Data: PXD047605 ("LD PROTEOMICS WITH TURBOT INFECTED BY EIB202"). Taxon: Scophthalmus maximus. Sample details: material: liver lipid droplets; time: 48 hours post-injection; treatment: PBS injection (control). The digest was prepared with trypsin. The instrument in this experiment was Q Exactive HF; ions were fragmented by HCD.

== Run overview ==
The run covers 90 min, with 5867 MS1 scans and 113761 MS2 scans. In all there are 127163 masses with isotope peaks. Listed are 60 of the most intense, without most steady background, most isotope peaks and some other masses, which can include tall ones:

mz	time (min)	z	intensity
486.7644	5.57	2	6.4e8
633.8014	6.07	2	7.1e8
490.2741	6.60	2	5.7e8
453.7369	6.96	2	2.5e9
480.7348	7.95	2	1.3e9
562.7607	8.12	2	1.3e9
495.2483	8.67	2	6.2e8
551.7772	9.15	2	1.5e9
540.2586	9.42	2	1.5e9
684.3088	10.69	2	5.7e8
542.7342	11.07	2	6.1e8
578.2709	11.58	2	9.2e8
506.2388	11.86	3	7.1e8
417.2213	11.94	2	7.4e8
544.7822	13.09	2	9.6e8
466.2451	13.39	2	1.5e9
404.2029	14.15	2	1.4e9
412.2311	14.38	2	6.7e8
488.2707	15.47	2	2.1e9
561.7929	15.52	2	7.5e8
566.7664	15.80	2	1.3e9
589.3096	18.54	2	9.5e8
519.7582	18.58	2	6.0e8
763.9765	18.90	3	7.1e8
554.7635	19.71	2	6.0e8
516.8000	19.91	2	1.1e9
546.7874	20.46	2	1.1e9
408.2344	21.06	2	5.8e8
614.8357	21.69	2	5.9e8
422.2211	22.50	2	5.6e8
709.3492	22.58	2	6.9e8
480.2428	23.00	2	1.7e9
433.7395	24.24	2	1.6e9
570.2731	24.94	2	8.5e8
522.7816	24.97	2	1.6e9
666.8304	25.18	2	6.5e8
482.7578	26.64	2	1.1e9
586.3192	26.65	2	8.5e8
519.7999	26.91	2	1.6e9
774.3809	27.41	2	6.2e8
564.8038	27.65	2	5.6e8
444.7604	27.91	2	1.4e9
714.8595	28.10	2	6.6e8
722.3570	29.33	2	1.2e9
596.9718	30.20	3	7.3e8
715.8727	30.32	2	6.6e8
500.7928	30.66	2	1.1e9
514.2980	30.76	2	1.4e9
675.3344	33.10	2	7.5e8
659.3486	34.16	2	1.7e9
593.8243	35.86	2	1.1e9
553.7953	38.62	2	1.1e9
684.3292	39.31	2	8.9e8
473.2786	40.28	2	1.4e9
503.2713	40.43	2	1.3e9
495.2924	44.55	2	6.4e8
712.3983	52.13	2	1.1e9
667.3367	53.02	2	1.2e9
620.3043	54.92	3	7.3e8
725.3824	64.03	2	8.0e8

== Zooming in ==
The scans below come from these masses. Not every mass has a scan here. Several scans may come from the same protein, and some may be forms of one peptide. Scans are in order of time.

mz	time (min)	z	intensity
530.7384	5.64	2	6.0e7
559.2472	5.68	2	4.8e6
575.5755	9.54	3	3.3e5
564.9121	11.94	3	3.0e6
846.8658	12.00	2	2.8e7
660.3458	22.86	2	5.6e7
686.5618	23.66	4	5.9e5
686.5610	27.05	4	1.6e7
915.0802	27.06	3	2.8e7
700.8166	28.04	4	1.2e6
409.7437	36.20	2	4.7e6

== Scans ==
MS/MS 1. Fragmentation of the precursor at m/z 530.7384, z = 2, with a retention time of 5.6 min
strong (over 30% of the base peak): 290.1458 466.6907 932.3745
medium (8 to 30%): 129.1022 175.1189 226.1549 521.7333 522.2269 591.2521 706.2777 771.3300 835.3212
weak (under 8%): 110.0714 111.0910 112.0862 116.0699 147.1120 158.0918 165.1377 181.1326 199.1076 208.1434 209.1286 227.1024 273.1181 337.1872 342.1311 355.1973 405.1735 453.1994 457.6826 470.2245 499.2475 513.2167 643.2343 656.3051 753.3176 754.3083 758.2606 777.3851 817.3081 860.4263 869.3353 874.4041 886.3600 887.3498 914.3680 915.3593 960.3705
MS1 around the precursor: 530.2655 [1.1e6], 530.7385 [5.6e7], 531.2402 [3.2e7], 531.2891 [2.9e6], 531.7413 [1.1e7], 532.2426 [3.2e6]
Ions assigned: 175.1189 is y(1) | 290.1458 is y(2) | 405.1735 is y(3) | 591.2521 is y(4) | 706.2777 is y(5) | 835.3212 is y(6) | 932.3745 is y(7) | 466.6907 is y(7)++ | 226.1549 is b(2) | 355.1973 is b(3) | 470.2245 is b(4) | 656.3051 is b(5) | 771.3300 is b(6) | 886.3600 is b(7) | 158.0918 is y(1)-NH3 | 273.1181 is y(2)-NH3 | 817.3081 is y(6)-H2O | 914.3680 is y(7)-H2O | 457.6826 is y(7)-H2O++ | 208.1434 is b(2)-H2O | 209.1286 is b(2)-NH3 | 337.1872 is b(3)-H2O | 453.1994 is b(4)-NH3 | 227.1024 is b(4)-NH3++ | 753.3176 is b(6)-H2O | 754.3083 is b(6)-NH3 | 869.3353 is b(7)-NH3 | 521.7333 is prec-H2O++ | 522.2269 is prec-NH3++ | 342.1311 is internal PED | 643.2343 is internal PEDWD | 758.2606 is internal PEDWDD | 112.0862 is Imm-R-NH3
Match: KPEDWDDR, confident, 99%
From: Calreticulin (calr3b, A0A8D3C1W1)

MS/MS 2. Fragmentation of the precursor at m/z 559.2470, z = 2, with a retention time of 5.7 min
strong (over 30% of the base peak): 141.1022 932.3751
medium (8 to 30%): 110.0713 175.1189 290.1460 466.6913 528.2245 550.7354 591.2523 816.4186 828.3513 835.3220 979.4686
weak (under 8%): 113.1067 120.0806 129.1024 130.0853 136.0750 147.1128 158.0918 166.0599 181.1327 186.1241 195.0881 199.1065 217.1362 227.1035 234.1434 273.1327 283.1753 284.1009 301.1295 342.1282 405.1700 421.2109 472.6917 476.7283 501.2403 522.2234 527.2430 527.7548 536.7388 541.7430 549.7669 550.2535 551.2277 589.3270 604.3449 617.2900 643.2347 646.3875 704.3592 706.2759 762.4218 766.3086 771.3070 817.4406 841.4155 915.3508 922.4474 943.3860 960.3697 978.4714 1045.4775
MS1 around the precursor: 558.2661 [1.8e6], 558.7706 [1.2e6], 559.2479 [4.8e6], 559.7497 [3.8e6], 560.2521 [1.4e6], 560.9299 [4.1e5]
Compared with scan 1, the neutral mass is about 57.02 Da heavier. Recurring here: scan 1's y(1), y(2), y(3), y(4), y(5), y(6), y(7) and y(7)++. Shifted by that mass: scan 1's b(2) to 283.1753, b(4) to 527.2430, b(6) to 828.3513, b(7) to 943.3860.
Ions assigned: 175.1189 is y(1) | 290.1460 is y(2) | 405.1700 is y(3) | 591.2523 is y(4) | 706.2759 is y(5) | 835.3220 is y(6) | 932.3751 is y(7) | 466.6913 is y(7)++ | 186.1241 is b(1) | 283.1753 is b(2) | 527.2430 is b(4) | 828.3513 is b(6) | 943.3860 is b(7) | 158.0918 is y(1)-NH3 | 915.3508 is y(7)-NH3 | 550.7354 is prec-NH3++ | 199.1065 is internal PE-CO | 227.1035 is internal PE | 342.1282 is internal PED | 643.2347 is internal PEDWD
Match: (+57.02)-KPEDWDDR, possible, 60% / K(+57.02)PEDWDDR, unlikely, 30%
From: Calreticulin (calr3b, A0A8D3C1W1)

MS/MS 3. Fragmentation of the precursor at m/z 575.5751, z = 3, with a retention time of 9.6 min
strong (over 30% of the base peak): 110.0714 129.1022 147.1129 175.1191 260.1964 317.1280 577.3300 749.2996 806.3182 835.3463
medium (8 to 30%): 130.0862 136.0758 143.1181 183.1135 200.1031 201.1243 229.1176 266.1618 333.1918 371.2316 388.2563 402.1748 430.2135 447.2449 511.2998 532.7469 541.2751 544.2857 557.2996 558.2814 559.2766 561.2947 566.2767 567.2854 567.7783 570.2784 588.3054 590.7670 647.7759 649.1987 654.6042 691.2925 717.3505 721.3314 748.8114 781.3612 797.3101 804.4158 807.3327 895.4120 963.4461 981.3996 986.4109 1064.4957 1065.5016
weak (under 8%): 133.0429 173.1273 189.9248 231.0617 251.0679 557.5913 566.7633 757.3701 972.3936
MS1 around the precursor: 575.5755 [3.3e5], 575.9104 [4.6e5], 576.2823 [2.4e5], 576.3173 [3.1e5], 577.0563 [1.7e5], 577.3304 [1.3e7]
Ions assigned: 147.1129 is y(1) | 835.3463 is y(6) | 963.4461 is y(7) | 1064.4957 is y(8) | 532.7469 is y(8)++ | 647.7759 is y(10)++ | 691.2925 is y(11)++ | 748.8114 is y(12)++ | 806.3182 is y(13)++ | 229.1176 is b(2) | 129.1022 is y(1)-H2O | 130.0862 is y(1)-NH3 | 797.3101 is y(13)-H2O++ | 201.1243 is a(2) | 1065.5016 is y(8) isotope
Match: IDDSDDTKPEEW(+31.99)DK, likely, 80%
From: Calreticulin (calr3b, A0A8D3C1W1), if the peptide is right

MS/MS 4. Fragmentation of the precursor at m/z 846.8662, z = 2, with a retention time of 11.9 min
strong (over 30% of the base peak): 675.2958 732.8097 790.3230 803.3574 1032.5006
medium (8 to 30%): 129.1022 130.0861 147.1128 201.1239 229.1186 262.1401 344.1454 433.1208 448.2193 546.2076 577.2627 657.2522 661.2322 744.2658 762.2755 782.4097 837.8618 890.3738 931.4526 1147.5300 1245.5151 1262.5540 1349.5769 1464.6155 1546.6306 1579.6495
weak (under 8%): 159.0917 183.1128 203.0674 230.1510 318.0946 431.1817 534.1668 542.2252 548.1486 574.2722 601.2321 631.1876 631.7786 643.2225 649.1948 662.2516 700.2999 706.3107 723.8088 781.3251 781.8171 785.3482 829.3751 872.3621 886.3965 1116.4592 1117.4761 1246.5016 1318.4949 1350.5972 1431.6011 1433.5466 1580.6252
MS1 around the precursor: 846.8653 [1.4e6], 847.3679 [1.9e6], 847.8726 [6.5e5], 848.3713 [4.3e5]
Ions assigned: 147.1128 is y(1) | 262.1401 is y(2) | 448.2193 is y(3) | 577.2627 is y(4) | 706.3107 is y(5) | 803.3574 is y(6) | 931.4526 is y(7) | 1032.5006 is y(8) | 1147.5300 is y(9) | 574.2722 is y(9)++ | 1262.5540 is y(10) | 631.7786 is y(10)++ | 1349.5769 is y(11) | 675.2958 is y(11)++ | 1464.6155 is y(12) | 732.8097 is y(12)++ | 1579.6495 is y(13) | 790.3230 is y(13)++ | 229.1186 is b(2) | 344.1454 is b(3) | 431.1817 is b(4) | 546.2076 is b(5) | 661.2322 is b(6) | 762.2755 is b(7) | 890.3738 is b(8) | 1245.5151 is b(11) | 1431.6011 is b(12) | 1546.6306 is b(13) | 129.1022 is y(1)-H2O | 130.0861 is y(1)-NH3 | 785.3482 is y(6)-H2O | 723.8088 is y(12)-H2O++ | 781.3251 is y(13)-H2O++ | 781.8171 is y(13)-NH3++ | 643.2225 is b(6)-H2O | 744.2658 is b(7)-H2O | 872.3621 is b(8)-H2O | 201.1239 is a(2) | 837.8618 is prec-H2O++ | 203.0674 is internal DS | 230.1510 is internal TK | 318.0946 is internal DDS | 433.1208 is internal DDSD | 542.2252 is internal PEEW | 657.2522 is internal PEEWD | 159.0917 is Imm-W
Match: IDDSDDTKPEEWDK, confident, 99%
From: Calreticulin (calr3b, A0A8D3C1W1)

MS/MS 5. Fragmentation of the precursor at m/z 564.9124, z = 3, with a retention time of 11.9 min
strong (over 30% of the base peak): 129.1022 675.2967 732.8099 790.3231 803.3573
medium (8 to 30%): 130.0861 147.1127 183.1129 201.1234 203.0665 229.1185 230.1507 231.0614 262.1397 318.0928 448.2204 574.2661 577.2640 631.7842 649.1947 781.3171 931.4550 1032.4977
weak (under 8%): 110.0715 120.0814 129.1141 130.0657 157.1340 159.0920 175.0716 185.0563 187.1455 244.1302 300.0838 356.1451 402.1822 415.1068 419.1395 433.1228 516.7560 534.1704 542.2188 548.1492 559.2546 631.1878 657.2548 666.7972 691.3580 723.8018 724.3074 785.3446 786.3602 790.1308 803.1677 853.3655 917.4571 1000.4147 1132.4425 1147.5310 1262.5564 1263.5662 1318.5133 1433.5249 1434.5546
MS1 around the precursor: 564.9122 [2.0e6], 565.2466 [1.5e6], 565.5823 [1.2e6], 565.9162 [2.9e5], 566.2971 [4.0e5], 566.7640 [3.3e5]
Same neutral mass as scan 4, in a different charge state and at about the same time. The peaks in common include that scan's y(8), y(9), y(9)++, y(10), y(10)++, y(11)++, y(12)++ and y(13)++.
Ions assigned: 147.1127 is y(1) | 262.1397 is y(2) | 448.2204 is y(3) | 577.2640 is y(4) | 803.3573 is y(6) | 402.1822 is y(6)++ | 931.4550 is y(7) | 1032.4977 is y(8) | 516.7560 is y(8)++ | 1147.5310 is y(9) | 574.2661 is y(9)++ | 1262.5564 is y(10) | 631.7842 is y(10)++ | 675.2967 is y(11)++ | 732.8099 is y(12)++ | 790.3231 is y(13)++ | 229.1185 is b(2) | 129.1022 is y(1)-H2O | 130.0861 is y(1)-NH3 | 244.1302 is y(2)-H2O | 559.2546 is y(4)-H2O | 785.3446 is y(6)-H2O | 723.8018 is y(12)-H2O++ | 781.3171 is y(13)-H2O++ | 201.1234 is a(2) | 175.0716 is internal DS-CO | 185.0563 is internal DS-H2O | 203.0665 is internal DS | 230.1507 is internal TK | 231.0614 is internal DD | 300.0838 is internal DDS-H2O | 318.0928 is internal DDS | 356.1451 is internal PEE | 419.1395 is internal SDDT | 433.1228 is internal DDSD | 657.2548 is internal PEEWD | 159.0920 is Imm-W | 724.3074 is y(12)-H2O++ isotope | 1263.5662 is y(10) isotope
Match: IDDSDDTKPEEWDK, confident, 99%
From: Calreticulin (calr3b, A0A8D3C1W1)

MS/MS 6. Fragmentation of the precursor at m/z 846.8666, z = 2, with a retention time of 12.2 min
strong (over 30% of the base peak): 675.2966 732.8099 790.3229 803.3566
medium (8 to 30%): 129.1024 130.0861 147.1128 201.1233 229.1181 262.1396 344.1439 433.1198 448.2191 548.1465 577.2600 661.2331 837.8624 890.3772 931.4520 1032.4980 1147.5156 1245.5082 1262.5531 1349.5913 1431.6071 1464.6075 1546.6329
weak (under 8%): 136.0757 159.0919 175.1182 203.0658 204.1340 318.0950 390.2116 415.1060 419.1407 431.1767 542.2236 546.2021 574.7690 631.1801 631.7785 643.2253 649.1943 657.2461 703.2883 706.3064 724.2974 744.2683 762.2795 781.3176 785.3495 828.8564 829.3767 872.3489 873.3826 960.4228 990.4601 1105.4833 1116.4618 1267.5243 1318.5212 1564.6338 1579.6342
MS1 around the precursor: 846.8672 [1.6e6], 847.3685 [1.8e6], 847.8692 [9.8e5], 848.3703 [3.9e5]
Same precursor as scan 4 and at about the same time. The peaks in common include that scan's y(10), y(10)++, y(11), y(11)++, y(12), y(12)++, y(13) and y(13)++.
Ions assigned: 147.1128 is y(1) | 262.1396 is y(2) | 448.2191 is y(3) | 577.2600 is y(4) | 706.3064 is y(5) | 803.3566 is y(6) | 931.4520 is y(7) | 1032.4980 is y(8) | 1147.5156 is y(9) | 1262.5531 is y(10) | 631.7785 is y(10)++ | 1349.5913 is y(11) | 675.2966 is y(11)++ | 1464.6075 is y(12) | 732.8099 is y(12)++ | 1579.6342 is y(13) | 790.3229 is y(13)++ | 229.1181 is b(2) | 344.1439 is b(3) | 431.1767 is b(4) | 546.2021 is b(5) | 661.2331 is b(6) | 762.2795 is b(7) | 890.3772 is b(8) | 1116.4618 is b(10) | 1245.5082 is b(11) | 1431.6071 is b(12) | 1546.6329 is b(13) | 129.1024 is y(1)-H2O | 130.0861 is y(1)-NH3 | 785.3495 is y(6)-H2O | 724.2974 is y(12)-NH3++ | 781.3176 is y(13)-H2O++ | 643.2253 is b(6)-H2O | 744.2683 is b(7)-H2O | 872.3489 is b(8)-H2O | 201.1233 is a(2) | 837.8624 is prec-H2O++ | 203.0658 is internal DS | 318.0950 is internal DDS | 419.1407 is internal SDDT | 433.1198 is internal DDSD | 542.2236 is internal PEEW | 159.0919 is Imm-W
Match: IDDSDDTKPEEWDK, confident, 99%
From: Calreticulin (calr3b, A0A8D3C1W1)

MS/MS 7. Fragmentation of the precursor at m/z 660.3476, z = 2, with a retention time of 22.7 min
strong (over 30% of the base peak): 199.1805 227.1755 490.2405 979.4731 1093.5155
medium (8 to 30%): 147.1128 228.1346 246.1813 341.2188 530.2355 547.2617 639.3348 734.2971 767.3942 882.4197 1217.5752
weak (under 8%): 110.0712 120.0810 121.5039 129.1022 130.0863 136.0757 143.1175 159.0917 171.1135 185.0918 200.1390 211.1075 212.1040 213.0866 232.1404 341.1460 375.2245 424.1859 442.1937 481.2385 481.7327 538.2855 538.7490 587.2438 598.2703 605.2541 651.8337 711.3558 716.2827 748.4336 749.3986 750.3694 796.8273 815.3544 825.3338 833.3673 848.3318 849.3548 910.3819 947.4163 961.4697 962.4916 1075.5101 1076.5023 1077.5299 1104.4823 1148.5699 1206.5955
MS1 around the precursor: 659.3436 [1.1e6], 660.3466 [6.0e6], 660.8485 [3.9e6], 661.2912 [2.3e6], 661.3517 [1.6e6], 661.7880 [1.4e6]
Ions assigned: 147.1128 is y(1) | 246.1813 is y(2) | 375.2245 is y(3) | 538.2855 is y(4) | 639.3348 is y(5) | 767.3942 is y(6) | 882.4197 is y(7) | 979.4731 is y(8) | 490.2405 is y(8)++ | 1093.5155 is y(9) | 547.2617 is y(9)++ | 1206.5955 is y(10) | 227.1755 is b(2) | 341.2188 is b(3) | 129.1022 is y(1)-H2O | 130.0863 is y(1)-NH3 | 750.3694 is y(6)-NH3 | 961.4697 is y(8)-H2O | 481.2385 is y(8)-H2O++ | 1075.5101 is y(9)-H2O | 538.7490 is y(9)-NH3++ | 199.1805 is a(2) | 651.8337 is prec-NH3++ | 185.0918 is internal PD-CO | 200.1390 is internal LN-CO | 212.1040 is internal NP | 213.0866 is internal PD | 228.1346 is internal LN | 341.1460 is internal PDQ | 442.1937 is internal PDQT | 605.2541 is internal PDQTY | 734.2971 is internal PDQTYE | 136.0757 is Imm-Y
Match: ILNPDQTYEVK, confident, 99%
From: Calreticulin (calr3b, A0A8D3C1W1)

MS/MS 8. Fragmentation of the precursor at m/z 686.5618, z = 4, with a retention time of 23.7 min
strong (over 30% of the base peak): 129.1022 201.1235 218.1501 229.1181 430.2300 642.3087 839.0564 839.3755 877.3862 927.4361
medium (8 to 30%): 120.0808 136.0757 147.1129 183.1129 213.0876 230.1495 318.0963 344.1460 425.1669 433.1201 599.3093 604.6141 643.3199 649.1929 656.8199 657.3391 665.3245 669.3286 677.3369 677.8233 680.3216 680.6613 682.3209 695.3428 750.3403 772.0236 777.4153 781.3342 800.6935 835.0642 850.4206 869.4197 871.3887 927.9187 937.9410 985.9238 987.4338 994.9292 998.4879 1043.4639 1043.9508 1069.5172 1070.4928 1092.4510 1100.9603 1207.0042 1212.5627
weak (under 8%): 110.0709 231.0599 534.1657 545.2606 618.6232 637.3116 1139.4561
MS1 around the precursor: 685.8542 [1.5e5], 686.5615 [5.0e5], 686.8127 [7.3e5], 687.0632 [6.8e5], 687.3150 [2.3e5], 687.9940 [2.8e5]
Compared with scan 6, the neutral mass is about 1050.50 Da heavier. The peaks in common include scan 6's b(2), b(3) and y(1).
Ions assigned: 147.1129 is y(1) | 218.1501 is y(2) | 430.2300 is y(4) | 545.2606 is y(5) | 642.3087 is y(6) | 998.4879 is y(9) | 1069.5172 is y(10) | 599.3093 is y(11)++ | 656.8199 is y(12)++ | 927.4361 is y(16)++ | 618.6232 is y(16)+++ | 800.6935 is y(21)+++ | 877.3862 is y(23)+++ | 229.1181 is b(2) | 344.1460 is b(3) | 987.4338 is b(9) | 994.9292 is b(17)++ | 129.1022 is y(1)-H2O | 985.9238 is b(17)-H2O++ | 201.1235 is a(2) | 213.0876 is internal PD | 230.1495 is internal TK | 231.0599 is internal DD | 318.0963 is internal DDS | 425.1669 is internal PDPD | 433.1201 is internal DDSD
Match: IDDSDDTKPEEWDKAENIPDPDAK, confident, 99%
From: Calreticulin (calr3b, A0A8D3C1W1)

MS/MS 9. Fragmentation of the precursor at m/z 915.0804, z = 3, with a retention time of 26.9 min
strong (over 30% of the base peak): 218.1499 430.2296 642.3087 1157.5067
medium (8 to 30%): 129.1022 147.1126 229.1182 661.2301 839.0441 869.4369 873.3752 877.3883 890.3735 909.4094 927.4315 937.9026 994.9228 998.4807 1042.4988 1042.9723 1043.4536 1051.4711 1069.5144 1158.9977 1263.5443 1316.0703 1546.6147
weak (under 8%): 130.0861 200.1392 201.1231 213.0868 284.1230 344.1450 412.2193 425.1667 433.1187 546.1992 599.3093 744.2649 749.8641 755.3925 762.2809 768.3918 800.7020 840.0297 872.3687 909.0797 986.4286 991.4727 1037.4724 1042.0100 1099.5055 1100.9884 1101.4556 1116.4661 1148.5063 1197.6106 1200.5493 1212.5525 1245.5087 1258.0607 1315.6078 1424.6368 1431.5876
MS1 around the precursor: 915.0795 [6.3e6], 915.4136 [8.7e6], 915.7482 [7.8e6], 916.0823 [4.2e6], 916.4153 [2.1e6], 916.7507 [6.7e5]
The same neutral mass as scan 8, in a different charge state, but 3 min later. Recurring here: that scan's y(4), y(6), y(9), y(10), y(11)++, y(16)++, y(21)+++ and y(23)+++.
Ions assigned: 147.1126 is y(1) | 218.1499 is y(2) | 430.2296 is y(4) | 642.3087 is y(6) | 755.3925 is y(7) | 869.4369 is y(8) | 998.4807 is y(9) | 1069.5144 is y(10) | 1197.6106 is y(11) | 599.3093 is y(11)++ | 749.8641 is y(13)++ | 927.4315 is y(16)++ | 991.4727 is y(17)++ | 1042.0100 is y(18)++ | 1099.5055 is y(19)++ | 1200.5493 is y(21)++ | 800.7020 is y(21)+++ | 1258.0607 is y(22)++ | 839.0441 is y(22)+++ | 877.3883 is y(23)+++ | 229.1182 is b(2) | 344.1450 is b(3) | 546.1992 is b(5) | 661.2301 is b(6) | 762.2809 is b(7) | 890.3735 is b(8) | 1116.4661 is b(10) | 1245.5087 is b(11) | 1431.5876 is b(12) | 1546.6147 is b(13) | 873.3752 is b(15)++ | 937.9026 is b(16)++ | 994.9228 is b(17)++ | 1051.4711 is b(18)++ | 1157.5067 is b(20)++ | 1263.5443 is b(22)++ | 129.1022 is y(1)-H2O | 130.0861 is y(1)-NH3 | 200.1392 is y(2)-H2O | 412.2193 is y(4)-H2O | 744.2649 is b(7)-H2O | 872.3687 is b(8)-H2O | 1148.5063 is b(20)-H2O++ | 201.1231 is a(2) | 909.0797 is prec-H2O+++ | 909.4094 is prec-NH3+++ | 213.0868 is internal PD | 284.1230 is internal PDA | 425.1667 is internal PDPD | 433.1187 is internal DDSD
Match: IDDSDDTKPEEWDKAENIPDPDAK, confident, 99%
From: Calreticulin (calr3b, A0A8D3C1W1)

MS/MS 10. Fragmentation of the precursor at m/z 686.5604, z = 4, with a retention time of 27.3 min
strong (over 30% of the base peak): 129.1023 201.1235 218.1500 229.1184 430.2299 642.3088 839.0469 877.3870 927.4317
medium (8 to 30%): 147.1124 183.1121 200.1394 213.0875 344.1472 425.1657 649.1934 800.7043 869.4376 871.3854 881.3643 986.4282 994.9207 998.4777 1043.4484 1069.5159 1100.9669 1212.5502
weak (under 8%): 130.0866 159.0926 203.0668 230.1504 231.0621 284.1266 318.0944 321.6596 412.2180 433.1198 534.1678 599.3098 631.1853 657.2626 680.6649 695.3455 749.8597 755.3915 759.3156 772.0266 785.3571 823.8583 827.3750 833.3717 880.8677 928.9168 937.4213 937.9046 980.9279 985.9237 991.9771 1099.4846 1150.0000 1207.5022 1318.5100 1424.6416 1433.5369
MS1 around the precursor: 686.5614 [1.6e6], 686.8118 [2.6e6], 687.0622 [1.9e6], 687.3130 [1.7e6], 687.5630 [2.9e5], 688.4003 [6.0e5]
The same precursor as scan 8, but 4 min later. Shared peaks include that scan's y(4), y(6), y(9), y(10), y(11)++, y(16)++, y(21)+++ and y(23)+++.
Ions assigned: 147.1124 is y(1) | 218.1500 is y(2) | 430.2299 is y(4) | 642.3088 is y(6) | 321.6596 is y(6)++ | 755.3915 is y(7) | 869.4376 is y(8) | 998.4777 is y(9) | 1069.5159 is y(10) | 599.3098 is y(11)++ | 749.8597 is y(13)++ | 927.4317 is y(16)++ | 800.7043 is y(21)+++ | 839.0469 is y(22)+++ | 877.3870 is y(23)+++ | 229.1184 is b(2) | 344.1472 is b(3) | 937.9046 is b(16)++ | 994.9207 is b(17)++ | 129.1023 is y(1)-H2O | 130.0866 is y(1)-NH3 | 200.1394 is y(2)-H2O | 412.2180 is y(4)-H2O | 985.9237 is b(17)-H2O++ | 201.1235 is a(2) | 203.0668 is internal DS | 213.0875 is internal PD | 230.1504 is internal TK | 231.0621 is internal DD | 284.1266 is internal PDA | 318.0944 is internal DDS | 425.1657 is internal PDPD | 433.1198 is internal DDSD | 159.0926 is Imm-W | 986.4282 is b(17)-H2O++ isotope
Match: IDDSDDTKPEEWDKAENIPDPDAK, confident, 99%
From: Calreticulin (calr3b, A0A8D3C1W1)

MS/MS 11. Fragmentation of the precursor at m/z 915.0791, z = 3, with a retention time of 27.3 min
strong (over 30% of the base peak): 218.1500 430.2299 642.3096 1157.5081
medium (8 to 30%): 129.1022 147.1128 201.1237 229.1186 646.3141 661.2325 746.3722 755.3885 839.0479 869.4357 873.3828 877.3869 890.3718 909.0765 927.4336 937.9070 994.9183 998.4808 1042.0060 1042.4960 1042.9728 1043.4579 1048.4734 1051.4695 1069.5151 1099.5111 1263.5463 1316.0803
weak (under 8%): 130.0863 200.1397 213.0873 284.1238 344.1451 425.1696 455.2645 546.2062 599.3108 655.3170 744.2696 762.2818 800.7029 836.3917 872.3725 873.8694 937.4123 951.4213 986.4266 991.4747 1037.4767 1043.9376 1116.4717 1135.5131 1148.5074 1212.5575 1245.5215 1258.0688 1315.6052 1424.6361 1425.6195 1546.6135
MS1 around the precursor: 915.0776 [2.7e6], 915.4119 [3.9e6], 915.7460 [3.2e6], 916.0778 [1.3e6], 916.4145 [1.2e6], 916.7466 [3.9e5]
The same neutral mass as scan 8, at another charge, but 4 min later. The peaks in common include that scan's y(4), y(6), y(9), y(10), y(11)++, y(16)++, y(21)+++ and y(23)+++.
Ions assigned: 147.1128 is y(1) | 218.1500 is y(2) | 430.2299 is y(4) | 642.3096 is y(6) | 755.3885 is y(7) | 869.4357 is y(8) | 998.4808 is y(9) | 1069.5151 is y(10) | 599.3108 is y(11)++ | 927.4336 is y(16)++ | 991.4747 is y(17)++ | 1042.0060 is y(18)++ | 1099.5111 is y(19)++ | 800.7029 is y(21)+++ | 1258.0688 is y(22)++ | 839.0479 is y(22)+++ | 877.3869 is y(23)+++ | 229.1186 is b(2) | 344.1451 is b(3) | 546.2062 is b(5) | 661.2325 is b(6) | 762.2818 is b(7) | 890.3718 is b(8) | 1116.4717 is b(10) | 1245.5215 is b(11) | 1546.6135 is b(13) | 873.3828 is b(15)++ | 937.9070 is b(16)++ | 994.9183 is b(17)++ | 1051.4695 is b(18)++ | 1157.5081 is b(20)++ | 1263.5463 is b(22)++ | 129.1022 is y(1)-H2O | 130.0863 is y(1)-NH3 | 200.1397 is y(2)-H2O | 744.2696 is b(7)-H2O | 872.3725 is b(8)-H2O | 1148.5074 is b(20)-H2O++ | 201.1237 is a(2) | 909.0765 is prec-H2O+++ | 213.0873 is internal PD | 284.1238 is internal PDA | 425.1696 is internal PDPD
Match: IDDSDDTKPEEWDKAENIPDPDAK, confident, 99%
From: Calreticulin (calr3b, A0A8D3C1W1)
Probably mixed in: TNHIGHTGYLNTVTVSPDGSLC(+57.02)ASGGK (3+), giving 836.3917 is y(9) | 951.4213 is y(10) | 1048.4734 is y(11) | 1135.5131 is y(12)

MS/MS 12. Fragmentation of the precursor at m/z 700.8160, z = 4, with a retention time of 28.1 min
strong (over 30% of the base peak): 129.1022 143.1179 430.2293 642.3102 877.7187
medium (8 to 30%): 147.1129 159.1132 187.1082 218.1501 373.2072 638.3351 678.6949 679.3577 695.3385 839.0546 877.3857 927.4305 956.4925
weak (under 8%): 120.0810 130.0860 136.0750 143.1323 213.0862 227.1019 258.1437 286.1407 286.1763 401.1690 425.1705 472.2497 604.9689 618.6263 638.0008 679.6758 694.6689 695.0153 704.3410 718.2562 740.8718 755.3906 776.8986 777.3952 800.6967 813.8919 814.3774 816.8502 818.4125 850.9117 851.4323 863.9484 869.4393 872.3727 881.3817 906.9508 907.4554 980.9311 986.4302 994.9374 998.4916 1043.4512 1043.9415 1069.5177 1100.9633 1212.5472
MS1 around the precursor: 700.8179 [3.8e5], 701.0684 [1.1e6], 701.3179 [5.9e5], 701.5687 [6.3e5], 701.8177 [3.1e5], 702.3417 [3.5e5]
Against scan 9, this peptide measures about 57.02 Da heavier. The peaks in common include that scan's y(7), y(8), y(9), y(10), y(16)++, y(21)+++, y(22)+++ and y(23)+++. Shifted by that mass: that scan's b(2) to 286.1407, b(3) to 401.1690, b(6) to 718.2562.
Ions assigned: 147.1129 is y(1) | 218.1501 is y(2) | 430.2293 is y(4) | 642.3102 is y(6) | 755.3906 is y(7) | 869.4393 is y(8) | 998.4916 is y(9) | 1069.5177 is y(10) | 814.3774 is y(14)++ | 927.4305 is y(16)++ | 618.6263 is y(16)+++ | 695.0153 is y(18)+++ | 800.6967 is y(21)+++ | 839.0546 is y(22)+++ | 877.3857 is y(23)+++ | 286.1407 is b(2) | 401.1690 is b(3) | 718.2562 is b(6) | 129.1022 is y(1)-H2O | 130.0860 is y(1)-NH3 | 851.4323 is y(8)-H2O | 143.1179 is a(1) | 258.1437 is a(2) | 213.0862 is internal PD | 227.1019 is internal PE | 425.1705 is internal PDPD | 877.7187 is y(23)+++ isotope
Match: (+57.02)-IDDSDDTKPEEWDKAENIPDPDAK, likely, 80% / ID(+57.02)DSDDTKPEEWDKAENIPDPDAK, unlikely, 5%
From: Calreticulin (calr3b, A0A8D3C1W1)

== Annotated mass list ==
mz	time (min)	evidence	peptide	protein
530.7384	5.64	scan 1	KPEDWDDR	calr3b
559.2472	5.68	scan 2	(+57.02)-KPEDWDDR (site uncertain)	calr3b
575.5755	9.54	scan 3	IDDSDDTKPEEW(+31.99)DK (uncertain)	calr3b, if the peptide is right
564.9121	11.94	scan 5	IDDSDDTKPEEWDK	calr3b
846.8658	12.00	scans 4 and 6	IDDSDDTKPEEWDK	calr3b
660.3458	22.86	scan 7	ILNPDQTYEVK	calr3b
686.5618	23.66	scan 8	IDDSDDTKPEEWDKAENIPDPDAK	calr3b
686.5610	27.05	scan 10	IDDSDDTKPEEWDKAENIPDPDAK	calr3b
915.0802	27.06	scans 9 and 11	IDDSDDTKPEEWDKAENIPDPDAK	calr3b
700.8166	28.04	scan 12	(+57.02)-IDDSDDTKPEEWDKAENIPDPDAK (site uncertain)	calr3b
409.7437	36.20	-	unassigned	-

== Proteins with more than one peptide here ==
- Scans 1, 2, 4, 5, 6, 7, 8, 9, 10, 11 and 12: 4 peptides of Calreticulin (calr3b, A0A8D3C1W1). These scans cover residues 178-188, 218-225 and 228-251 of its 424 residues. Scan 3 may belong here too.